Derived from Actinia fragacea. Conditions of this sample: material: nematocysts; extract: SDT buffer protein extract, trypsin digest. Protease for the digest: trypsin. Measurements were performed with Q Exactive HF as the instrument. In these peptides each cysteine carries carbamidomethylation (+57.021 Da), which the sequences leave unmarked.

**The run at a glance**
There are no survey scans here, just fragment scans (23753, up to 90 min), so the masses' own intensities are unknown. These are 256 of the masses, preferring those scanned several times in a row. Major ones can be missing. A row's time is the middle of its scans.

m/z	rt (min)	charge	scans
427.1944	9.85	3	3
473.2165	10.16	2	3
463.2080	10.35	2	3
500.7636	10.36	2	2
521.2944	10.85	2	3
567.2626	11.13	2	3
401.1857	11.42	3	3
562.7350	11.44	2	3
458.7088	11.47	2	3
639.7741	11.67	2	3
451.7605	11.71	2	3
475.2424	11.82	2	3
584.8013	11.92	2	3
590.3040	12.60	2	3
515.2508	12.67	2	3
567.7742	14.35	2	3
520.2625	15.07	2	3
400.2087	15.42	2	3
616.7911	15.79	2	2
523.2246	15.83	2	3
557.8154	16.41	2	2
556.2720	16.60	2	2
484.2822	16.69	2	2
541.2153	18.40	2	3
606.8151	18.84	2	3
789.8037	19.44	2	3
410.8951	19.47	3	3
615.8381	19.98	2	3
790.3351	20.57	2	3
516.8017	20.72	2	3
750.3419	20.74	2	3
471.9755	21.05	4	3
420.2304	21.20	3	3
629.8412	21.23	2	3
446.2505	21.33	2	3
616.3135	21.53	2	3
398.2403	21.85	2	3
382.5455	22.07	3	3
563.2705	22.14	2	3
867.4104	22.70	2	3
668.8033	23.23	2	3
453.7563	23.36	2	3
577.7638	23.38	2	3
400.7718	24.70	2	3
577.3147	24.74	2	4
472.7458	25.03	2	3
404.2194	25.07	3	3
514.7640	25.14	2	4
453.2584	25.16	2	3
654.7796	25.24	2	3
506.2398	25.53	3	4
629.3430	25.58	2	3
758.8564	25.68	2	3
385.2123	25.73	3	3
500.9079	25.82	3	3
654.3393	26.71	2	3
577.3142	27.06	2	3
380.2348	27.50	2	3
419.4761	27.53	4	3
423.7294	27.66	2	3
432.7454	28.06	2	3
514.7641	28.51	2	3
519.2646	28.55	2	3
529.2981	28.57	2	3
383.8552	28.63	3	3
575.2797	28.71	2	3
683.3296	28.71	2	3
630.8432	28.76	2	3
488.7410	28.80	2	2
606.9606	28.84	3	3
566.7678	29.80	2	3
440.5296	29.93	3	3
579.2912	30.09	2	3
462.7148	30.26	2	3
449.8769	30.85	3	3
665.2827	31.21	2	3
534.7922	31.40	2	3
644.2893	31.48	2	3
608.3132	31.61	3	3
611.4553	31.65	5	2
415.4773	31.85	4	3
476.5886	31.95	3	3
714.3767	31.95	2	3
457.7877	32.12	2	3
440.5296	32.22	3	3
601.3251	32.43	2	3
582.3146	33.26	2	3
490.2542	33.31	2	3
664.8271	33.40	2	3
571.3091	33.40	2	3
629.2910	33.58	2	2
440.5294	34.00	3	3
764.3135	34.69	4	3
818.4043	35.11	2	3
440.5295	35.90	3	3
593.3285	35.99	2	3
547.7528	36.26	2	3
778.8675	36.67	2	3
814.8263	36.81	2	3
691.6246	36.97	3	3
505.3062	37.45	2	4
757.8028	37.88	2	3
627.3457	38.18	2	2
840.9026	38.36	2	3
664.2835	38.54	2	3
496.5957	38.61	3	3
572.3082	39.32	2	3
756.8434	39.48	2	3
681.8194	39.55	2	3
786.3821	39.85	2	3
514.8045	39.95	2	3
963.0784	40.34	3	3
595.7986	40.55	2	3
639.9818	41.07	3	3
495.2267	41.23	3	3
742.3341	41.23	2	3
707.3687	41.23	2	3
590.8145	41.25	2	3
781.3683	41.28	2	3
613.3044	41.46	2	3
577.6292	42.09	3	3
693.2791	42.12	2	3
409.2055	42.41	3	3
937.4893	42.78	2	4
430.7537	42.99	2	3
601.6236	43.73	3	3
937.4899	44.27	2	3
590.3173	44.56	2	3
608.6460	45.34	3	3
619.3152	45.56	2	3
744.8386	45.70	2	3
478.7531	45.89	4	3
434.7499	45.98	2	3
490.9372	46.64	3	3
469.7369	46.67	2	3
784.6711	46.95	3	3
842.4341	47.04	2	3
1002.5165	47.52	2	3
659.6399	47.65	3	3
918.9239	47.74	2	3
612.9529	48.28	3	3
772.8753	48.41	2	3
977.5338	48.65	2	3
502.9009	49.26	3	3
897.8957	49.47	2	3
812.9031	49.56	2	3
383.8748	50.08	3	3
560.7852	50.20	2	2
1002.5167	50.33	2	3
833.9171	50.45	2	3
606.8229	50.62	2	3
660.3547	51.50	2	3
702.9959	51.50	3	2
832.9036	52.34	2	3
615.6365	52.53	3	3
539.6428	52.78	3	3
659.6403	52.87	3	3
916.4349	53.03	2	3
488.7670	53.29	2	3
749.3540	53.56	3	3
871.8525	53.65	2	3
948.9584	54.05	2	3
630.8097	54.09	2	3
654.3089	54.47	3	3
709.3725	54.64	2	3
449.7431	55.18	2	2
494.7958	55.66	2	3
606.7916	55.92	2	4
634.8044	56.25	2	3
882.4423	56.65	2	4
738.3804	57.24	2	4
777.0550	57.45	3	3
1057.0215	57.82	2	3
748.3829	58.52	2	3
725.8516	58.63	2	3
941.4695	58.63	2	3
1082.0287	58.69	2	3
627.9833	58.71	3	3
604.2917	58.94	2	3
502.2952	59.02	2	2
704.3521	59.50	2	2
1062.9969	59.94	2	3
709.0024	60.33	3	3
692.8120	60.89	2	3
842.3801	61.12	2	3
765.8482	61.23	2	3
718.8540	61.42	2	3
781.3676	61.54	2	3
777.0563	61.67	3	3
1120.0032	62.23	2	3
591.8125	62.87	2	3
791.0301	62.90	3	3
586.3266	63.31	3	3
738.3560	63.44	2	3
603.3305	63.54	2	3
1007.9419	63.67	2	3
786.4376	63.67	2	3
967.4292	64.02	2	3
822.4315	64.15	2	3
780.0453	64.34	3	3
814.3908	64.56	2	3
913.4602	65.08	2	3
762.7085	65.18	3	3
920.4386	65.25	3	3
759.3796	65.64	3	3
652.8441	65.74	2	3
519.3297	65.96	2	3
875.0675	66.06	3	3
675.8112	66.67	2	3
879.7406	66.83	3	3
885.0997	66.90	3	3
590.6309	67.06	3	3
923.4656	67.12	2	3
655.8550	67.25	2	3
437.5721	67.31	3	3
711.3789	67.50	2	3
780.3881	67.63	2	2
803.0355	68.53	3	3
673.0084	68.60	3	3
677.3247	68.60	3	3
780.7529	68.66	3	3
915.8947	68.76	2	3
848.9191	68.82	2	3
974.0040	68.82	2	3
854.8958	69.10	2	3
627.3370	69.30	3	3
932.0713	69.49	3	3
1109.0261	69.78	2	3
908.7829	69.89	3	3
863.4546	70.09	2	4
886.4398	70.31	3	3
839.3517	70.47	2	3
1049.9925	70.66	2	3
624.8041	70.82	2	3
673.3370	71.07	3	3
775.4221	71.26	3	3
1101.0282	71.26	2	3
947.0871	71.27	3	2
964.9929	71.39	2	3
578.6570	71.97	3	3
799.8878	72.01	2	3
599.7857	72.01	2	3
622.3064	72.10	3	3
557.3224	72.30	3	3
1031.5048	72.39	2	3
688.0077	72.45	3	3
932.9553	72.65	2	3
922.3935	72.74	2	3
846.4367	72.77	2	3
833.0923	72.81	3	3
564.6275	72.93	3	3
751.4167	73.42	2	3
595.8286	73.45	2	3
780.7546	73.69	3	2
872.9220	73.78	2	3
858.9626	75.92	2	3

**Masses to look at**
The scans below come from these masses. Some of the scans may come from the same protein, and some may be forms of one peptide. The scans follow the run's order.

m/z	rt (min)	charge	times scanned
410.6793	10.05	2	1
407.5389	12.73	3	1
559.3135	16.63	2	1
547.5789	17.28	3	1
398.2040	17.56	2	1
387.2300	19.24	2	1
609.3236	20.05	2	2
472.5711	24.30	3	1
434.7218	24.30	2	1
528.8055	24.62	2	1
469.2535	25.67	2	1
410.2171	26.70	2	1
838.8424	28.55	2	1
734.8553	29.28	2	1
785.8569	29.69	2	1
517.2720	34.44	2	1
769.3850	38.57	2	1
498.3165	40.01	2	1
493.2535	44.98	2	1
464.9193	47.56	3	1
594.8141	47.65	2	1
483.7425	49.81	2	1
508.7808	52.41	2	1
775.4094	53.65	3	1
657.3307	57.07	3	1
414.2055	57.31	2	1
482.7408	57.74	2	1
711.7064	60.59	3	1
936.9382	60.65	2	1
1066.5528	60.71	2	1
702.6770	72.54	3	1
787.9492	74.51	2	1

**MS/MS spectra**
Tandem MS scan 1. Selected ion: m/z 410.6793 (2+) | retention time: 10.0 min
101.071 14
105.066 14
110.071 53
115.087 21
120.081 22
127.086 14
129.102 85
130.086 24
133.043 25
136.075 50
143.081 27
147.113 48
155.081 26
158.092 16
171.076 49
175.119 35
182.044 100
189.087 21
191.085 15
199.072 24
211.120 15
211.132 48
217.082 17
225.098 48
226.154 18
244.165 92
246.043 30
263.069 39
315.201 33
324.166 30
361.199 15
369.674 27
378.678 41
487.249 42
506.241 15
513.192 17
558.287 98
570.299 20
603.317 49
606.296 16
Candidate: DM[Oxidation]AGDAPK, confident, 99%
Fragment matches: y(1) = 147.113 | y(2) = 244.165 | y(3) = 315.201 | y(5) = 487.249 | y(6) = 558.287 | b(2) = 263.069 | y(1)-H2O = 129.102 | y(1)-NH3 = 130.086 | y(2)-H2O = 226.154 | b(2)-CH4SO = 199.072 | b(6)-CH4SO = 513.192 | prec-CH4SO^2 = 378.678

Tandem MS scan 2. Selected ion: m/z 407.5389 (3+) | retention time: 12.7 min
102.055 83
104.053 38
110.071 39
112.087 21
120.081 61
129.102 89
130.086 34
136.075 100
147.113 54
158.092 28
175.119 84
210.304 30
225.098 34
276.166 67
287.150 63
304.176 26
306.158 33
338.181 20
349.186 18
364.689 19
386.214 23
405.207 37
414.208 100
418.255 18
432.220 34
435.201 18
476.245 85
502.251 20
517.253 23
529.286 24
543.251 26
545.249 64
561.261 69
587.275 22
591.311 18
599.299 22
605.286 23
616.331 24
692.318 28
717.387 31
Candidate: FRPQSEAETR, confident, 99%
Fragment matches: y(1) = 175.119 | y(2) = 276.166 | y(3) = 405.207 | y(4) = 476.245 | y(5) = 605.286 | y(6) = 692.318 | b(2) = 304.176 | b(4) = 529.286 | y(1)-NH3 = 158.092 | y(5)-H2O = 587.275 | b(2)-NH3 = 287.150 | b(5)-NH3 = 599.299 | E immonium = 102.055 | R-NH3 immonium = 112.087 | F immonium = 120.081

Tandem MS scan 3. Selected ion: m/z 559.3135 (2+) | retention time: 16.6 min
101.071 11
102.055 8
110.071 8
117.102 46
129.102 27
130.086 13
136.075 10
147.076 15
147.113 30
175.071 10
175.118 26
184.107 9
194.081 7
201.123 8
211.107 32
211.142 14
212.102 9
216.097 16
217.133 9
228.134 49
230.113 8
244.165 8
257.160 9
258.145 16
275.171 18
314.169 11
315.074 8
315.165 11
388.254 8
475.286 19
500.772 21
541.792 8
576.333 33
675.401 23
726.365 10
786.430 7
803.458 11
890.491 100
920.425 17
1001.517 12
Candidate: VQSQVTSIQK, confident, 99%
Fragment matches: y(1) = 147.113 | y(2) = 275.171 | y(3) = 388.254 | y(4) = 475.286 | y(5) = 576.333 | y(6) = 675.401 | y(7) = 803.458 | y(8) = 890.491 | b(2) = 228.134 | b(3) = 315.165 | y(1)-H2O = 129.102 | y(1)-NH3 = 130.086 | y(2)-H2O = 257.160 | y(2)-NH3 = 258.145 | y(7)-NH3 = 786.430 | y(9)-NH3 = 1001.517 | y(9)-H2O^2 = 500.772 | b(2)-NH3 = 211.107 | internal-VT = 201.123 | internal-QS = 216.097 | Q immonium = 101.071

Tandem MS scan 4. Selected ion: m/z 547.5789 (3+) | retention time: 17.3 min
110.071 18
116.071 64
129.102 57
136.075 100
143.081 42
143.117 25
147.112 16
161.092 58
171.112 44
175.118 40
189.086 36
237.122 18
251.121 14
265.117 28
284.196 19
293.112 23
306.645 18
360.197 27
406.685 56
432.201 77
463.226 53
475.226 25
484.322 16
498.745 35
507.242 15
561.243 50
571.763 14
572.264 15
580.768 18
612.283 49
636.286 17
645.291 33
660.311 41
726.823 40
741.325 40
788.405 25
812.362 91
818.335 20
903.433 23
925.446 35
Candidate: STYEEQDKVEPCR, confident, 99%
Fragment matches: y(1) = 175.118 | y(3) = 432.201 | y(4) = 561.243 | y(5) = 660.311 | y(6) = 788.405 | y(7) = 903.433 | y(9)^2 = 580.768 | y(10)^2 = 645.291 | y(11)^2 = 726.823 | b(2) = 189.086 | y(8)-H2O^2 = 507.242 | y(9)-H2O^2 = 571.763 | y(10)-H2O^2 = 636.286 | a(2) = 161.092 | internal-TY-CO = 237.122 | internal-TY = 265.117 | internal-YE = 293.112 | Y immonium = 136.075 | y(9)-H2O^2 M+1 = 572.264

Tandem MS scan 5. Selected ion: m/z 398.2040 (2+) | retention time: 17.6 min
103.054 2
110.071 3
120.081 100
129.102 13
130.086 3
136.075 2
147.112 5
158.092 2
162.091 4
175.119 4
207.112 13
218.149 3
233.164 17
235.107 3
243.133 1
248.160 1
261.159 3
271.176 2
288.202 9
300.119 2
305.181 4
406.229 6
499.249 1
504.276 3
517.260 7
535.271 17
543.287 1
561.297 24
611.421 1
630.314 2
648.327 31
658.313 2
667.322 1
Candidate: FSGSEIR, confident, 99%
Fragment matches: y(1) = 175.119 | y(2) = 288.202 | y(4) = 504.276 | y(5) = 561.297 | y(6) = 648.327 | b(2) = 235.107 | y(1)-NH3 = 158.092 | y(2)-NH3 = 271.176 | y(5)-H2O = 543.287 | y(6)-H2O = 630.314 | a(2) = 207.112 | internal-EI = 243.133 | F immonium = 120.081

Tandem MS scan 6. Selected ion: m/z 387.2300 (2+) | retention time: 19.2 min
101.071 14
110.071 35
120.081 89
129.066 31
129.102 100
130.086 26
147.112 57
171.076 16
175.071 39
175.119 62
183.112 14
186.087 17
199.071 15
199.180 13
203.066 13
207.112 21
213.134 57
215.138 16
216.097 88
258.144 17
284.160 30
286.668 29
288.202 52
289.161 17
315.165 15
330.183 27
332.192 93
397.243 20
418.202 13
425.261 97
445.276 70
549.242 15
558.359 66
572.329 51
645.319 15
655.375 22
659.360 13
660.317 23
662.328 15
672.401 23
Candidate: TINLGQK, fairly confident, 95%
Fragment matches: y(1) = 147.112 | y(3) = 332.192 | y(4) = 445.276 | y(6) = 672.401 | b(2) = 215.138 | y(1)-H2O = 129.102 | y(1)-NH3 = 130.086 | y(2)-NH3 = 258.144 | y(3)-NH3 = 315.165 | y(6)-NH3 = 655.375 | Q immonium = 101.071

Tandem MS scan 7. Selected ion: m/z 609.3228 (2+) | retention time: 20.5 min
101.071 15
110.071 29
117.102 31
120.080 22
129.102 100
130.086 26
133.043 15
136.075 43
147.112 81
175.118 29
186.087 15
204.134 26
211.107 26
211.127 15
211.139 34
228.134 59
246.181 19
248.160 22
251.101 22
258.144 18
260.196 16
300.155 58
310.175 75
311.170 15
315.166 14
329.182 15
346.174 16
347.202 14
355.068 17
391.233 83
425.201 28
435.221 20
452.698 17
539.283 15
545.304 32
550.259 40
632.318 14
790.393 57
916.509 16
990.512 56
Candidate: VQTVGTEQDIK, confident, 99%
Fragment matches: y(1) = 147.112 | y(2) = 260.196 | y(5) = 632.318 | y(7) = 790.393 | y(9) = 990.512 | b(2) = 228.134 | b(3) = 329.182 | y(1)-H2O = 129.102 | y(1)-NH3 = 130.086 | b(2)-NH3 = 211.107 | b(3)-H2O = 311.170 | internal-TVG = 258.144 | Q immonium = 101.071

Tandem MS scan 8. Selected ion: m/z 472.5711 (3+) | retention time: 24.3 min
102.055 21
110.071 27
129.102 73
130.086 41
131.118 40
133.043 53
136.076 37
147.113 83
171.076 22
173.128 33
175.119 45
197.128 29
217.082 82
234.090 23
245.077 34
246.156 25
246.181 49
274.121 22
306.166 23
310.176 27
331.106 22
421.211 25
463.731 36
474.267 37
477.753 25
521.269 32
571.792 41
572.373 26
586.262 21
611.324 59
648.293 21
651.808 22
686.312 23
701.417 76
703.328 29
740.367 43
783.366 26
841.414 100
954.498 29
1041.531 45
Candidate: none found

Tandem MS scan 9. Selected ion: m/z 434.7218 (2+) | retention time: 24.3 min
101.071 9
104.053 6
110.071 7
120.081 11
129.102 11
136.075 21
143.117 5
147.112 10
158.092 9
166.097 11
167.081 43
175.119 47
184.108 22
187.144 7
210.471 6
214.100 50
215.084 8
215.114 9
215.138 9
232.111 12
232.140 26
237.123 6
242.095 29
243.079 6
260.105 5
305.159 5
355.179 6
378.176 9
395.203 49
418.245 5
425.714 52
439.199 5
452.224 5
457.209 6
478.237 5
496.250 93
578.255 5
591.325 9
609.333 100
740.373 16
Candidate: QMLTYGR, confident, 99%
Fragment matches: y(1) = 175.119 | y(2) = 232.140 | y(3) = 395.203 | y(4) = 496.250 | y(5) = 609.333 | y(6) = 740.373 | b(2) = 260.105 | y(1)-NH3 = 158.092 | y(2)-NH3 = 215.114 | y(3)-NH3 = 378.176 | y(4)-H2O = 478.237 | y(5)-H2O = 591.325 | b(2)-H2O = 242.095 | b(2)-NH3 = 243.079 | b(3)-H2O = 355.179 | b(4)-NH3 = 457.209 | a(1) = 101.071 | a(2) = 232.111 | prec-H2O^2 = 425.714 | internal-LT-CO = 187.144 | internal-LT = 215.138 | M immonium = 104.053 | Y immonium = 136.075

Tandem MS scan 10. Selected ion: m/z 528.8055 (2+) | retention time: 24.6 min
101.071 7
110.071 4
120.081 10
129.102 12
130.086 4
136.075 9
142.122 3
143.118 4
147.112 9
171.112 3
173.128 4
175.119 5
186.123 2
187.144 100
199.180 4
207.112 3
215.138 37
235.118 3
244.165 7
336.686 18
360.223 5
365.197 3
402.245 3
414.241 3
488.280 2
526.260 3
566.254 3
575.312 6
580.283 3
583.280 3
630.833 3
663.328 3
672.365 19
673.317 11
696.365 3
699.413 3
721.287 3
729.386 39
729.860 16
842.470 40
Candidate: TILGPSQNVK, confident, 99%
Fragment matches: y(1) = 147.112 | y(3) = 360.223 | y(4) = 488.280 | y(5) = 575.312 | y(6) = 672.365 | y(6)^2 = 336.686 | y(7) = 729.386 | y(7)^2 = 365.197 | y(8) = 842.470 | b(2) = 215.138 | y(1)-H2O = 129.102 | y(1)-NH3 = 130.086 | a(2) = 187.144 | internal-LG-CO = 143.118 | internal-LG = 171.112 | internal-PSQNV = 526.260 | Q immonium = 101.071

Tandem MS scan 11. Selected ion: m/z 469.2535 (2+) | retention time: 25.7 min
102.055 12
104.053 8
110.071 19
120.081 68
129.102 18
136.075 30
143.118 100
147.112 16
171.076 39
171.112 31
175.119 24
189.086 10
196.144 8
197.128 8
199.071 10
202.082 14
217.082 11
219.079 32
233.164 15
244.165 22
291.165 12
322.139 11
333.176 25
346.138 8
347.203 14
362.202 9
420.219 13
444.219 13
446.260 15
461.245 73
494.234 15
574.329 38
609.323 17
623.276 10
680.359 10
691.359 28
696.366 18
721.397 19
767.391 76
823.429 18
Candidate: AVSAYLGEK, confident, 99%
Fragment matches: y(1) = 147.112 | y(3) = 333.176 | y(4) = 446.260 | y(5) = 609.323 | y(6) = 680.359 | y(7) = 767.391 | b(2) = 171.112 | y(1)-H2O = 129.102 | a(2) = 143.118 | internal-SAY = 322.139 | E immonium = 102.055 | Y immonium = 136.075

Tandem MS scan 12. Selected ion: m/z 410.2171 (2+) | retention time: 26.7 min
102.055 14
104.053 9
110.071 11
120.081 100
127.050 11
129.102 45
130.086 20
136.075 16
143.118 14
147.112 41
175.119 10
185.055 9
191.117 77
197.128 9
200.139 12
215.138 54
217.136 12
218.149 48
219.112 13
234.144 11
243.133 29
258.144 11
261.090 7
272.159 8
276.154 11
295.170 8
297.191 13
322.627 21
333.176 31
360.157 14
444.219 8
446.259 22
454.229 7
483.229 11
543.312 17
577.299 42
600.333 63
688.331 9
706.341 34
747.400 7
Candidate: IEMIDAK, confident, 98%
Fragment matches: y(1) = 147.112 | y(2) = 218.149 | y(3) = 333.176 | y(4) = 446.259 | y(5) = 577.299 | y(6) = 706.341 | b(2) = 243.133 | y(1)-H2O = 129.102 | y(1)-NH3 = 130.086 | y(2)-H2O = 200.139 | y(6)-H2O = 688.331 | a(2) = 215.138 | internal-MID = 360.157 | E immonium = 102.055 | M immonium = 104.053

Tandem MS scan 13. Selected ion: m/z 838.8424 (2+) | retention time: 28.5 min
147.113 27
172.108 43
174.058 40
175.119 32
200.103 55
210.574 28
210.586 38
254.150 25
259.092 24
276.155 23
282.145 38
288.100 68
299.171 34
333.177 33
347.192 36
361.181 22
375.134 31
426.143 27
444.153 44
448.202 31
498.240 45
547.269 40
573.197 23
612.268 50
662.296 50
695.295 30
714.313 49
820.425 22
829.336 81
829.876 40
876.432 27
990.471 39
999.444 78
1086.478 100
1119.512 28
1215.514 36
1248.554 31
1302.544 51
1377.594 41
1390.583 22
Candidate: [Acetyl]-MNSSESGIDTDHEGR, confident, 99%
Fragment matches: y(1) = 175.119 | y(3) = 361.181 | y(4) = 498.240 | y(6) = 714.313 | y(7) = 829.336 | y(9) = 999.444 | y(10) = 1086.478 | y(11) = 1215.514 | y(12) = 1302.544 | y(13)^2 = 695.295 | b(1) = 174.058 | b(2) = 288.100 | b(3) = 375.134 | b(4)-H2O = 444.153 | b(5)-H2O = 573.197
Probable co-eluting peptide: QAVEEENTLDAEAEK (2+, m/z 838.39): y(1) = 147.113 | b(2) = 200.103 | y(2) = 276.155 | b(3) = 299.171 | y(3) = 347.192 | y(5) = 547.269 | y(6) = 662.296 | y(8) = 876.432 | y(9) = 990.471 | y(10) = 1119.512 | y(11) = 1248.554 | y(12) = 1377.594

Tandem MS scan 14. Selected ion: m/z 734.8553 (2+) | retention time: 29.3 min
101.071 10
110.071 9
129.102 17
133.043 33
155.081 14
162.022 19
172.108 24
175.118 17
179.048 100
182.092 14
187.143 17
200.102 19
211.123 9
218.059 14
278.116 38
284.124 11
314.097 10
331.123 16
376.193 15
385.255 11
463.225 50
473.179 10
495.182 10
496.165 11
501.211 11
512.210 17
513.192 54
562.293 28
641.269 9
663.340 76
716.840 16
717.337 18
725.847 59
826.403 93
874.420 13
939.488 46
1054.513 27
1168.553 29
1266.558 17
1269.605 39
Candidate: QATNDLYTVSGGSR, confident, 99%
Fragment matches: y(1) = 175.118 | y(4) = 376.193 | y(5) = 463.225 | y(6) = 562.293 | y(7) = 663.340 | y(8) = 826.403 | y(9) = 939.488 | y(10) = 1054.513 | y(11) = 1168.553 | y(12) = 1269.605 | b(2) = 200.102 | b(2)-H2O = 182.092 | b(3)-NH3 = 284.124 | b(5)-H2O = 512.210 | b(5)-NH3 = 513.192 | a(1) = 101.071 | a(2) = 172.108 | prec-H2O^2 = 725.847 | internal-TND = 331.123

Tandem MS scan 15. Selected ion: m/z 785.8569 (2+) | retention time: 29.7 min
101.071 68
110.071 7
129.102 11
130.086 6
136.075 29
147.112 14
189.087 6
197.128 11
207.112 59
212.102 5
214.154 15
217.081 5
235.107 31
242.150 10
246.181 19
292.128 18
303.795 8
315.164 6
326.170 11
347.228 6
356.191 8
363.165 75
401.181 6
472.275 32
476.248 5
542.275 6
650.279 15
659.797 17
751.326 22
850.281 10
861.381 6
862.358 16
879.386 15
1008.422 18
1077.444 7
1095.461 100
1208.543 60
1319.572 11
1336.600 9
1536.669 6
Candidate: AYQISEQTCEDVK, confident, 99%
Fragment matches: y(1) = 147.112 | y(2) = 246.181 | y(5) = 650.279 | y(6) = 751.326 | y(7) = 879.386 | y(8) = 1008.422 | y(9) = 1095.461 | y(10) = 1208.543 | y(11) = 1336.600 | b(2) = 235.107 | b(3) = 363.165 | b(4) = 476.248 | y(1)-H2O = 129.102 | y(1)-NH3 = 130.086 | y(7)-H2O = 861.381 | y(7)-NH3 = 862.358 | y(9)-H2O = 1077.444 | y(11)-NH3 = 1319.572 | y(11)-H2O^2 = 659.797 | a(2) = 207.112 | internal-SE-CO = 189.087 | internal-QI-CO = 214.154 | internal-SE = 217.081 | internal-QI = 242.150 | internal-YQ = 292.128 | Q immonium = 101.071 | Y immonium = 136.075

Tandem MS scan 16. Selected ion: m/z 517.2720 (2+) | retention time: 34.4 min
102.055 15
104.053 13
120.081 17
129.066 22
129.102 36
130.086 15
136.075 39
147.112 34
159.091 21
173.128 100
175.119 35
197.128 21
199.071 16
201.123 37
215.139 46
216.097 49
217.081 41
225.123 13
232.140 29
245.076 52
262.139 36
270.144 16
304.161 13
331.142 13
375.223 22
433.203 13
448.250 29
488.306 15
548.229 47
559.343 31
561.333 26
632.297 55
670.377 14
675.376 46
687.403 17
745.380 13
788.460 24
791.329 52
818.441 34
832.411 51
Candidate: TNMQALIDK, confident, 99%
Fragment matches: y(1) = 147.112 | y(2) = 262.139 | y(3) = 375.223 | y(4) = 488.306 | y(5) = 559.343 | y(6) = 687.403 | y(7) = 818.441 | b(2) = 216.097 | y(1)-H2O = 129.102 | y(1)-NH3 = 130.086 | y(6)-NH3 = 670.377 | b(2)-NH3 = 199.071 | internal-MQA = 331.142 | M immonium = 104.053

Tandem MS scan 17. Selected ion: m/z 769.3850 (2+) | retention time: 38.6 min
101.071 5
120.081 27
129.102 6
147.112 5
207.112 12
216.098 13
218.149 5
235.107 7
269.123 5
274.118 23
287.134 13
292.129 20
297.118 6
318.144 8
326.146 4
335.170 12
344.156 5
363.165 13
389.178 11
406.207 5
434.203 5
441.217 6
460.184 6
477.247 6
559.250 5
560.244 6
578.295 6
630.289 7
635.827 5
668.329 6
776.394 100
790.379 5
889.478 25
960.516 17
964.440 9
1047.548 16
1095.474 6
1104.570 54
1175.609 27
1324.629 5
Candidate: FSGAAGSALPTTCVAK, confident, 99%
Fragment matches: y(1) = 147.112 | y(2) = 218.149 | y(4) = 477.247 | y(5) = 578.295 | y(7) = 776.394 | y(8) = 889.478 | y(9) = 960.516 | y(10) = 1047.548 | y(11) = 1104.570 | y(12) = 1175.609 | b(2) = 235.107 | b(3) = 292.129 | b(4) = 363.165 | b(5) = 434.203 | y(1)-H2O = 129.102 | b(3)-H2O = 274.118 | b(7)-H2O = 560.244 | a(2) = 207.112 | a(4) = 335.170 | a(5) = 406.207 | internal-SGA = 216.098 | internal-SGAA = 287.134 | internal-PTTC = 460.184 | internal-PTTCV = 559.250 | internal-PTTCVA = 630.289 | F immonium = 120.081

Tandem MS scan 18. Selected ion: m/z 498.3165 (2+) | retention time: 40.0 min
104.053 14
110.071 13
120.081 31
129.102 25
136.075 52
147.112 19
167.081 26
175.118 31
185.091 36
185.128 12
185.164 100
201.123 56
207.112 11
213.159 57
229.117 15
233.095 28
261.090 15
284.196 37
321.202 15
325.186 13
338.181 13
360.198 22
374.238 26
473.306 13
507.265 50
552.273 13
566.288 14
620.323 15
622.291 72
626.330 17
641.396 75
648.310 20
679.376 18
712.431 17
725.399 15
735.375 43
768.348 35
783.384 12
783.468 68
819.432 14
Candidate: VLAAPAVGIGK, confident, 99%
Fragment matches: y(1) = 147.112 | y(4) = 374.238 | y(5) = 473.306 | y(7) = 641.396 | y(7)^2 = 321.202 | y(8) = 712.431 | y(9) = 783.468 | b(2) = 213.159 | b(3) = 284.196 | y(1)-H2O = 129.102 | a(2) = 185.164 | internal-PAVG = 325.186

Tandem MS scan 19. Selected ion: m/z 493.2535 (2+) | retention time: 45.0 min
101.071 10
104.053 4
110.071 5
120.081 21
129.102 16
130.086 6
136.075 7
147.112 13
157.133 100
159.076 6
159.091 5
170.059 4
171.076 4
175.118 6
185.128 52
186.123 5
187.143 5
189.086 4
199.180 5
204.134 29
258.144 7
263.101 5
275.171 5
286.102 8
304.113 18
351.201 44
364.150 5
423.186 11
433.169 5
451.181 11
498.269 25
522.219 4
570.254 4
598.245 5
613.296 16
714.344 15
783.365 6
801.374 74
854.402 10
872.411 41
Candidate: LASTDFFGK, confident, 99%
Fragment matches: y(1) = 147.112 | y(2) = 204.134 | y(3) = 351.201 | y(4) = 498.269 | y(5) = 613.296 | y(6) = 714.344 | y(7) = 801.374 | y(8) = 872.411 | b(2) = 185.128 | y(1)-H2O = 129.102 | y(1)-NH3 = 130.086 | y(2)-H2O = 186.123 | y(7)-H2O = 783.365 | y(8)-H2O = 854.402 | a(2) = 157.133 | internal-AS = 159.076 | internal-ST-H2O = 171.076 | internal-ST = 189.086 | internal-DF = 263.101 | internal-STD-H2O = 286.102 | internal-STD = 304.113 | internal-TDF = 364.150 | internal-STDF = 451.181 | F immonium = 120.081

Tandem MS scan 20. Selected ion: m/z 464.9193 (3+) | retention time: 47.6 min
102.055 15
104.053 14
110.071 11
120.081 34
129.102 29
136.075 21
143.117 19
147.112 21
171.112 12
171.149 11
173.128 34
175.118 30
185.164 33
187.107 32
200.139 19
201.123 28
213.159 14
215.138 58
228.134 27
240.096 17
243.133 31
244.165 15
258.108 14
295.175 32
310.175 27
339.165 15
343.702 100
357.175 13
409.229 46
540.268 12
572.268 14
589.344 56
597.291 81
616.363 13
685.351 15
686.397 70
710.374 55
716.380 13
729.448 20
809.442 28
Candidate: GGLEQVVIGMPHR, confident, 99%
Fragment matches: y(1) = 175.118 | y(3) = 409.229 | y(4) = 540.268 | y(5) = 597.291 | y(6) = 710.374 | y(7) = 809.442 | b(3) = 228.134 | b(4) = 357.175 | b(4)-H2O = 339.165 | a(3) = 200.139 | E immonium = 102.055 | M immonium = 104.053 | H immonium = 110.071

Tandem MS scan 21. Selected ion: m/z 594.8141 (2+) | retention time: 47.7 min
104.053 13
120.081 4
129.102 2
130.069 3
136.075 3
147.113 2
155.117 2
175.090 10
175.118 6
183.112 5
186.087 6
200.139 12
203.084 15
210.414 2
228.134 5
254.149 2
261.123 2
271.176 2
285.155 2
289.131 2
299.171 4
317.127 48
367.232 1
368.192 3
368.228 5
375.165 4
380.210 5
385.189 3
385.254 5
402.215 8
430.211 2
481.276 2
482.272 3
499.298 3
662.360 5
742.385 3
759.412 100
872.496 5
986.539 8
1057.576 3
Candidate: MANIPYNPIR, confident, 99%
Fragment matches: y(1) = 175.118 | y(3) = 385.254 | y(4) = 499.298 | y(5) = 662.360 | y(6) = 759.412 | y(6)^2 = 380.210 | y(7) = 872.496 | y(8) = 986.539 | y(9) = 1057.576 | b(2) = 203.084 | b(3) = 317.127 | b(4) = 430.211 | y(2)-NH3 = 271.176 | y(3)-NH3 = 368.228 | y(4)-NH3 = 482.272 | y(6)-NH3 = 742.385 | a(2) = 175.090 | a(3) = 289.131 | a(4) = 402.215 | internal-AN = 186.087 | internal-NI-CO = 200.139 | internal-NI = 228.134 | internal-PY = 261.123 | internal-ANI = 299.171 | internal-PYN = 375.165 | M immonium = 104.053 | Y immonium = 136.075

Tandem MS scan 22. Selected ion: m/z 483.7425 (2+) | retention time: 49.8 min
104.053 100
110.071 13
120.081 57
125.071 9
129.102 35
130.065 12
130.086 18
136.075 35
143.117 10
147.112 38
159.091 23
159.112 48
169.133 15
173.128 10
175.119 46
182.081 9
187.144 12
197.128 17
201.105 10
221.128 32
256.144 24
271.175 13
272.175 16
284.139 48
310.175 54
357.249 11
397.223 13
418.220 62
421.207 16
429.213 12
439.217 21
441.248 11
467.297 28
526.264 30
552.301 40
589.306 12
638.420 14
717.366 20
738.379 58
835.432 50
Candidate: MPWIEYK, confident, 99%
Fragment matches: y(1) = 147.112 | y(2) = 310.175 | y(3) = 439.217 | y(4) = 552.301 | y(5) = 738.379 | y(6) = 835.432 | y(6)^2 = 418.220 | y(1)-H2O = 129.102 | y(1)-NH3 = 130.086 | y(3)-H2O = 421.207 | a(2) = 201.105 | internal-PW-CO = 256.144 | internal-PW = 284.139 | internal-PWI = 397.223 | internal-WIE = 429.213 | internal-PWIE = 526.264 | M immonium = 104.053 | Y immonium = 136.075 | W immonium = 159.091

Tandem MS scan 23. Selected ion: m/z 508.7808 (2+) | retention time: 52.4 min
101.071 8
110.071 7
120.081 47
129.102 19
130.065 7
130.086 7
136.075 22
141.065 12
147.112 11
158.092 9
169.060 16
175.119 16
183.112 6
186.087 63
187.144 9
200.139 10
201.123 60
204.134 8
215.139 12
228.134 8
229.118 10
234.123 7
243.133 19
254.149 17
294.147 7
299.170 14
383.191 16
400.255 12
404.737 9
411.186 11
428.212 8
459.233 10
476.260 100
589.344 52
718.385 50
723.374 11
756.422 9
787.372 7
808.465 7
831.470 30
Candidate: ANLEIPFGR, confident, 99%
Fragment matches: y(1) = 175.119 | y(4) = 476.260 | y(5) = 589.344 | y(6) = 718.385 | y(7) = 831.470 | b(2) = 186.087 | b(3) = 299.170 | b(4) = 428.212 | y(4)-NH3 = 459.233 | b(2)-NH3 = 169.060 | b(4)-NH3 = 411.186 | a(2) = 158.092 | internal-NL-CO = 200.139 | internal-LE-CO = 215.139 | internal-NL = 228.134 | internal-LE = 243.133 | F immonium = 120.081

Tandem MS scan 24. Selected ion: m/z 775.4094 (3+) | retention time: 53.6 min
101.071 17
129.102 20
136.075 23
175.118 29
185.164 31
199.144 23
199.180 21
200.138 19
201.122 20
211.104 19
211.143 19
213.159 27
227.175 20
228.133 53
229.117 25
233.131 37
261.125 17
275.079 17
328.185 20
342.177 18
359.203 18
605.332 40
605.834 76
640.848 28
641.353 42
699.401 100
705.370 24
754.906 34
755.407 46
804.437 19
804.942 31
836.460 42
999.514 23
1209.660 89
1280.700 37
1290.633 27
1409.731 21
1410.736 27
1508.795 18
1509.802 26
Candidate: INNCTLVVEAPIYHPVEQVK selected as M+1, confident, 99%
Fragment matches: y(6) = 699.401 | y(7) = 836.460 | y(8) = 999.514 | y(10) = 1209.660 | y(10)^2 = 605.332 | y(11) = 1280.700 | y(11)^2 = 640.848 | y(12) = 1409.731 | y(12)^2 = 705.370 | y(13) = 1508.795 | y(13)^2 = 754.906 | y(14)^2 = 804.437 | b(2) = 228.133 | b(3) = 342.177 | y(1)-H2O = 129.102 | b(2)-NH3 = 211.104 | a(2) = 200.138 | internal-LV-CO = 185.164 | internal-VV = 199.144 | internal-VE-CO = 201.122 | internal-PI = 211.143 | internal-LV = 213.159 | internal-VE = 229.117 | internal-NC = 275.079 | internal-VVE = 328.185 | Q immonium = 101.071 | Y immonium = 136.075 | y(10)^2 M+1 = 605.834 | y(11)^2 M+1 = 641.353 | y(13)^2 M+1 = 755.407 | y(14)^2 M+1 = 804.942 | y(12) M+1 = 1410.736 | y(13) M+1 = 1509.802

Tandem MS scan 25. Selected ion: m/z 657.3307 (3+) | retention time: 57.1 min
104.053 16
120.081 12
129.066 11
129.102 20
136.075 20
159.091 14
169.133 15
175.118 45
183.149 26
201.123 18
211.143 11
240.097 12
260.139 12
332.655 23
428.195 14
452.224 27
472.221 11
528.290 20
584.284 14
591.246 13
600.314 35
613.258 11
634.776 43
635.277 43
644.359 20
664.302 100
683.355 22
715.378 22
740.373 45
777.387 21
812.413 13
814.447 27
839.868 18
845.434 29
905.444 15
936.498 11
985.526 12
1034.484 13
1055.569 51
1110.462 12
Candidate: CPAVVGVGPVEQLPDYNR, confident, 99%
Fragment matches: y(1) = 175.118 | y(3) = 452.224 | y(5) = 664.302 | y(5)^2 = 332.655 | y(6) = 777.387 | y(7) = 905.444 | y(8) = 1034.484 | b(4) = 428.195 | b(6) = 584.284 | b(7) = 683.355 | b(8) = 740.373 | b(10) = 936.498 | internal-LP-CO = 183.149 | internal-LP = 211.143 | Y immonium = 136.075

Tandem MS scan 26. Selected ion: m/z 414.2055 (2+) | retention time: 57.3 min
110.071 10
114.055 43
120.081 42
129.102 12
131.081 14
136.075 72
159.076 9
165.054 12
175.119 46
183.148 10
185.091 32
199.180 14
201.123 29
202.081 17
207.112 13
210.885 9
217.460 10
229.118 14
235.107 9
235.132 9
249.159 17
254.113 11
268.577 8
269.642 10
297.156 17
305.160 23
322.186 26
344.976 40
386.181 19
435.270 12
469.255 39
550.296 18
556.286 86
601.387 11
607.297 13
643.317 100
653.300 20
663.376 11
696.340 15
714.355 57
Candidate: [Acetyl]-AASSFFR, confident, 99%
Fragment matches: y(1) = 175.119 | y(2) = 322.186 | y(3) = 469.255 | y(4) = 556.286 | y(5) = 643.317 | y(6) = 714.355 | b(1) = 114.055 | b(2) = 185.091 | y(2)-NH3 = 305.160 | y(4)-H2O^2 = 269.642 | y(6)-H2O = 696.340 | b(3)-H2O = 254.113 | internal-AS-CO = 131.081 | internal-AS = 159.076 | internal-SF-CO = 207.112 | internal-SF = 235.107 | F immonium = 120.081

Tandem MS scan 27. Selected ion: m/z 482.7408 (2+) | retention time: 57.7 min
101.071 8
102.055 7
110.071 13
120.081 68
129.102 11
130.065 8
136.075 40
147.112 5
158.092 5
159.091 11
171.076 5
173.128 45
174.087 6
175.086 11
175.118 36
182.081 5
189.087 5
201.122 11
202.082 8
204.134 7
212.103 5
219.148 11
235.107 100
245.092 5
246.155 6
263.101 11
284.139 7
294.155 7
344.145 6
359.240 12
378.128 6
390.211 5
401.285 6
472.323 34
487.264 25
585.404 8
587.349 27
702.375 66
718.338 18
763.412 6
Candidate: DFDDLLAR, confident, 99%
Fragment matches: y(1) = 175.118 | y(2) = 246.155 | y(3) = 359.240 | y(4) = 472.323 | y(5) = 587.349 | y(6) = 702.375 | b(2) = 263.101 | b(3) = 378.128 | y(1)-NH3 = 158.092 | b(2)-H2O = 245.092 | a(2) = 235.107 | internal-DDL = 344.145 | F immonium = 120.081

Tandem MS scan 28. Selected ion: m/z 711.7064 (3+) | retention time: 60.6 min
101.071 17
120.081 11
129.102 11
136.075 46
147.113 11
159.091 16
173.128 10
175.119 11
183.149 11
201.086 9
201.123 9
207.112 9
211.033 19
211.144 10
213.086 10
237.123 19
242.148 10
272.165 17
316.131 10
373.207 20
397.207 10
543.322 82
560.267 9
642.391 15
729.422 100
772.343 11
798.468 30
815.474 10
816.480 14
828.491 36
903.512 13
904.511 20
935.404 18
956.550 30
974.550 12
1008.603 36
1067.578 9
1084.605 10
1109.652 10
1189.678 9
Candidate: LSSGGASPDYLQQVSVPIASR selected as M+1, confident, 99%
Fragment matches: y(1) = 175.119 | y(5) = 543.322 | y(5)^2 = 272.165 | y(6) = 642.391 | y(7) = 729.422 | y(8) = 828.491 | y(9) = 956.550 | y(10) = 1084.605 | b(2) = 201.123 | b(7) = 560.267 | b(9) = 772.343 | b(10) = 935.404 | y(10)-NH3 = 1067.578 | a(2) = 173.128 | internal-PI-CO = 183.149 | internal-PI = 211.144 | internal-PD = 213.086 | internal-LQ = 242.148 | Q immonium = 101.071 | Y immonium = 136.075

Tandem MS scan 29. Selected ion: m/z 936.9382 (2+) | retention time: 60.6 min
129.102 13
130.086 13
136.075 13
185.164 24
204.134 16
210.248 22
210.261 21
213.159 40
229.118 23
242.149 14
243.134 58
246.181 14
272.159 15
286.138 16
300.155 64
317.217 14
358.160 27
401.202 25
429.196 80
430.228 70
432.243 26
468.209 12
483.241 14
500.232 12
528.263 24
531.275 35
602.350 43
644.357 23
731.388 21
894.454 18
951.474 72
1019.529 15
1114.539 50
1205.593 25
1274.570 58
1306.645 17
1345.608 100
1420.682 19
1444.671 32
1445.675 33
Candidate: ADLEVACYGYEGIDAVK, confident, 99%
Fragment matches: y(2) = 246.181 | y(3) = 317.217 | y(4) = 432.243 | y(6) = 602.350 | y(7) = 731.388 | y(8) = 894.454 | y(9) = 951.474 | y(10) = 1114.539 | y(11) = 1274.570 | y(12) = 1345.608 | y(13) = 1444.671 | b(3) = 300.155 | b(4) = 429.196 | b(5) = 528.263 | y(1)-H2O = 129.102 | y(1)-NH3 = 130.086 | a(3) = 272.159 | a(4) = 401.202 | internal-DL = 229.118 | internal-LE = 243.134 | internal-GID = 286.138 | internal-DLE = 358.160 | Y immonium = 136.075 | y(13) M+1 = 1445.675

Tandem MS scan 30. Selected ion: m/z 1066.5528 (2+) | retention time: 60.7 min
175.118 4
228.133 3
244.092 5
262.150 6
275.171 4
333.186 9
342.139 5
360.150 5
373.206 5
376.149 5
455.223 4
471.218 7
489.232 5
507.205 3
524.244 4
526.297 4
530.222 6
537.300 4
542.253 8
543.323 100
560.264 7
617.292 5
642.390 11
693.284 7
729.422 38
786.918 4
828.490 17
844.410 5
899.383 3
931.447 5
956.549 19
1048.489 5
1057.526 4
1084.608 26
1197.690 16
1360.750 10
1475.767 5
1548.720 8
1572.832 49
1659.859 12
Candidate: LSSGGASPDYLQQVSVPIASR, confident, 99%
Fragment matches: y(1) = 175.118 | y(2) = 262.150 | y(3) = 333.186 | y(5) = 543.323 | y(6) = 642.390 | y(7) = 729.422 | y(8) = 828.490 | y(9) = 956.549 | y(10) = 1084.608 | y(11) = 1197.690 | y(12) = 1360.750 | y(13) = 1475.767 | y(14) = 1572.832 | y(14)^2 = 786.918 | y(15) = 1659.859 | b(7) = 560.264 | b(11) = 1048.489 | y(5)-NH3 = 526.297 | b(6)-H2O = 455.223 | b(7)-H2O = 542.253 | internal-QV = 228.133 | internal-PDY = 376.149 | internal-PDYL = 489.232 | internal-PDYLQ = 617.292

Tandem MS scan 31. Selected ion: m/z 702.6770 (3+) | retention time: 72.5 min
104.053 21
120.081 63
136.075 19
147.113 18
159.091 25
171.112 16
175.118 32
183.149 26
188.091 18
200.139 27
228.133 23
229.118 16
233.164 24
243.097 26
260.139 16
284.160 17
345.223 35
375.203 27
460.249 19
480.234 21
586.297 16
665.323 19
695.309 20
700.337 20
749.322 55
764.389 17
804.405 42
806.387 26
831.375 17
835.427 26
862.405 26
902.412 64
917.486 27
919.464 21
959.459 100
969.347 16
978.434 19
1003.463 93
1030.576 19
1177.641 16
Candidate: TSILMQLDGSTPICEDIGR, fairly confident, 90%
Fragment matches: y(1) = 175.118 | y(3) = 345.223 | y(4) = 460.249 | y(6) = 749.322 | y(7) = 862.405 | y(8) = 959.459 | y(8)^2 = 480.234 | b(3)-H2O = 284.160 | M immonium = 104.053

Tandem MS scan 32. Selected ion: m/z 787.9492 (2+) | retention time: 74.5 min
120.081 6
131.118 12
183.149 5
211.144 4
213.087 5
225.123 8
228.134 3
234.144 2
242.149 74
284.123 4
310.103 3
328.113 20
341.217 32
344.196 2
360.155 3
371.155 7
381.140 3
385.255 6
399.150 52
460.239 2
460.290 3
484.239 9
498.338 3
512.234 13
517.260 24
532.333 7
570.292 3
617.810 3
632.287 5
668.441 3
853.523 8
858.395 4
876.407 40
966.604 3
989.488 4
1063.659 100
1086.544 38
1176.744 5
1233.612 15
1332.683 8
Candidate: DPDAIPLGQAVLPLR, confident, 99%
Fragment matches: y(3) = 385.255 | y(4) = 498.338 | y(6) = 668.441 | y(8) = 853.523 | y(9) = 966.604 | y(10) = 1063.659 | y(10)^2 = 532.333 | y(11) = 1176.744 | b(2) = 213.087 | b(3) = 328.113 | b(4) = 399.150 | b(5) = 512.234 | b(3)-H2O = 310.103 | b(4)-H2O = 381.140 | a(4) = 371.155 | a(5) = 484.239 | internal-IP-CO = 183.149 | internal-IP = 211.144 | internal-PDA = 284.123

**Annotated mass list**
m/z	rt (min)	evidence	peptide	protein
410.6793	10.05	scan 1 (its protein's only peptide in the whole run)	DM[Oxidation]AGDAPK	Secreted acidic protein 1A-like isoform X1 (A0A6P8HVI0) (rests on one peptide)
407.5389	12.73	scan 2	FRPQSEAETR	Kinesin heavy chain (A0A6P8I266)
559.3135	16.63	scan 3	VQSQVTSIQK	Kinesin heavy chain (A0A6P8I266)
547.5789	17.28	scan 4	STYEEQDKVEPCR	Mitochondrial-processing peptidase subunit beta (A0A6P8IZ41)
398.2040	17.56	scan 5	FSGSEIR	Mitochondrial-processing peptidase subunit beta (A0A6P8IZ41)
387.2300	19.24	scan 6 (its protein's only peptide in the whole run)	TINLGQK	4-coumarate--CoA ligase 1-like (A0A6P8IIK5) (rests on one peptide)
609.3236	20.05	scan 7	VQTVGTEQDIK	MAM and LDL-receptor class A domain-containing protein 2-like (A0A6P8HHH5)
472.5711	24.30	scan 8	no label	-
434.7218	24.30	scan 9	QMLTYGR	Mitochondrial-processing peptidase subunit beta (A0A6P8IZ41)
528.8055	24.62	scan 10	TILGPSQNVK	Mitochondrial-processing peptidase subunit beta (A0A6P8IZ41)
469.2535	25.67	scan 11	AVSAYLGEK	Failed axon connections homolog (A0A6P8IG45)
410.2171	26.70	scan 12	IEMIDAK	Mitochondrial-processing peptidase subunit beta (A0A6P8IZ41)
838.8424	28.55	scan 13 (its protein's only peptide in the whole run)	[Acetyl]-MNSSESGIDTDHEGR	Phosphoinositide 3-kinase adapter protein 1-like (A0A6P8HI31) (rests on one peptide)
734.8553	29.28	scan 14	QATNDLYTVSGGSR	Uncharacterized protein LOC116288576 (A0A6P8H4G4)
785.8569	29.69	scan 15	AYQISEQTCEDVK	Uncharacterized protein LOC116288576 (A0A6P8H4G4)
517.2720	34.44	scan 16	TNMQALIDK	Septin (A0A6P8HEZ4)
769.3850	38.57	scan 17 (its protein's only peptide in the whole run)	FSGAAGSALPTTCVAK	Neurogenic locus notch homolog protein 1-like isoform X1 (A0A6P8HKS6) (rests on one peptide)
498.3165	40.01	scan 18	VLAAPAVGIGK	Probable 2-oxoglutarate dehydrogenase E1 component DHKTD1, mitochondrial (A0A6P8H766)
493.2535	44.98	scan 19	LASTDFFGK	Uncharacterized protein LOC116288576 (A0A6P8H4G4)
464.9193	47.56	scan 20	GGLEQVVIGMPHR	Probable 2-oxoglutarate dehydrogenase E1 component DHKTD1, mitochondrial (A0A6P8H766)
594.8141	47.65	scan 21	MANIPYNPIR	Failed axon connections homolog (A0A6P8IG45)
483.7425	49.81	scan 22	MPWIEYK	Failed axon connections homolog (A0A6P8IG45)
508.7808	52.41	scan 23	ANLEIPFGR	Uncharacterized protein LOC116288576 (A0A6P8H4G4)
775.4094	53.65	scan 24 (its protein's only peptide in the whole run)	INNCTLVVEAPIYHPVEQVK selected as M+1	Phosphoinositide 3-kinase adapter protein 1-like (A0A6P8HI31) (rests on one peptide)
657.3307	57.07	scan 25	CPAVVGVGPVEQLPDYNR	Mitochondrial-processing peptidase subunit beta (A0A6P8IZ41)
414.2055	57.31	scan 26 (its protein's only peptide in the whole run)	[Acetyl]-AASSFFR	Acyl-coenzyme A thioesterase 13 (A0A6P8I467) (rests on one peptide)
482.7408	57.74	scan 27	DFDDLLAR	Uncharacterized protein LOC116288576 (A0A6P8H4G4)
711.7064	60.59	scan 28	LSSGGASPDYLQQVSVPIASR selected as M+1	MAM and LDL-receptor class A domain-containing protein 2-like (A0A6P8HHH5)
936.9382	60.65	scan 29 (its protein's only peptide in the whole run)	ADLEVACYGYEGIDAVK	Eukaryotic translation initiation factor 2 subunit 1 (A0A6P8HGD1) (rests on one peptide)
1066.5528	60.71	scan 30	LSSGGASPDYLQQVSVPIASR	MAM and LDL-receptor class A domain-containing protein 2-like (A0A6P8HHH5)
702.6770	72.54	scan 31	TSILMQLDGSTPICEDIGR	Mitochondrial-processing peptidase subunit beta (A0A6P8IZ41)
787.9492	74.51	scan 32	DPDAIPLGQAVLPLR	Uncharacterized protein LOC116288576 (A0A6P8H4G4)

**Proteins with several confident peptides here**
- Scans 2 and 3: 2 peptides of Kinesin heavy chain (LOC116298351, A0A6P8I266, Actinia tenebrosa). These scans cover residues 23-32 and 476-485 of its 1117 residues.
- Scans 4, 5, 9, 10, 12, 25 and 31: 7 peptides of Mitochondrial-processing peptidase subunit beta (LOC116305449, A0A6P8IZ41, Actinia tenebrosa). These scans cover residues 207-216, 262-281, 402-427, 438-444 and 458-475 of its 485 residues.
- Scans 7, 28 and 30: 2 peptides of MAM and LDL-receptor class A domain-containing protein 2-like (LOC116289314, A0A6P8HHH5, Actinia tenebrosa). These scans cover residues 670-680 and 741-761 of its 843 residues.
- Scans 11, 21 and 22: 3 peptides of Failed axon connections homolog (LOC116300836, A0A6P8IG45, Actinia tenebrosa). These scans cover residues 32-41, 51-57 and 170-178 of its 246 residues.
- Scans 13 and 24: 2 peptides of Phosphoinositide 3-kinase adapter protein 1-like (LOC116289435, A0A6P8HI31, Actinia tenebrosa). These scans cover residues 1-15 and 70-89 of its 394 residues.
- Scans 14, 15, 19, 23, 27 and 32: 6 peptides of Uncharacterized protein LOC116288576 (LOC116288576, A0A6P8H4G4, Actinia tenebrosa). These scans cover residues 401-413, 570-578, 788-796, 856-870, 1468-1475 and 1585-1598 of its 1894 residues.
- Scans 18 and 20: 2 peptides of Probable 2-oxoglutarate dehydrogenase E1 component DHKTD1, mitochondrial (LOC116286237, A0A6P8H766, Actinia tenebrosa). These scans cover residues 222-234 and 900-910 of its 927 residues.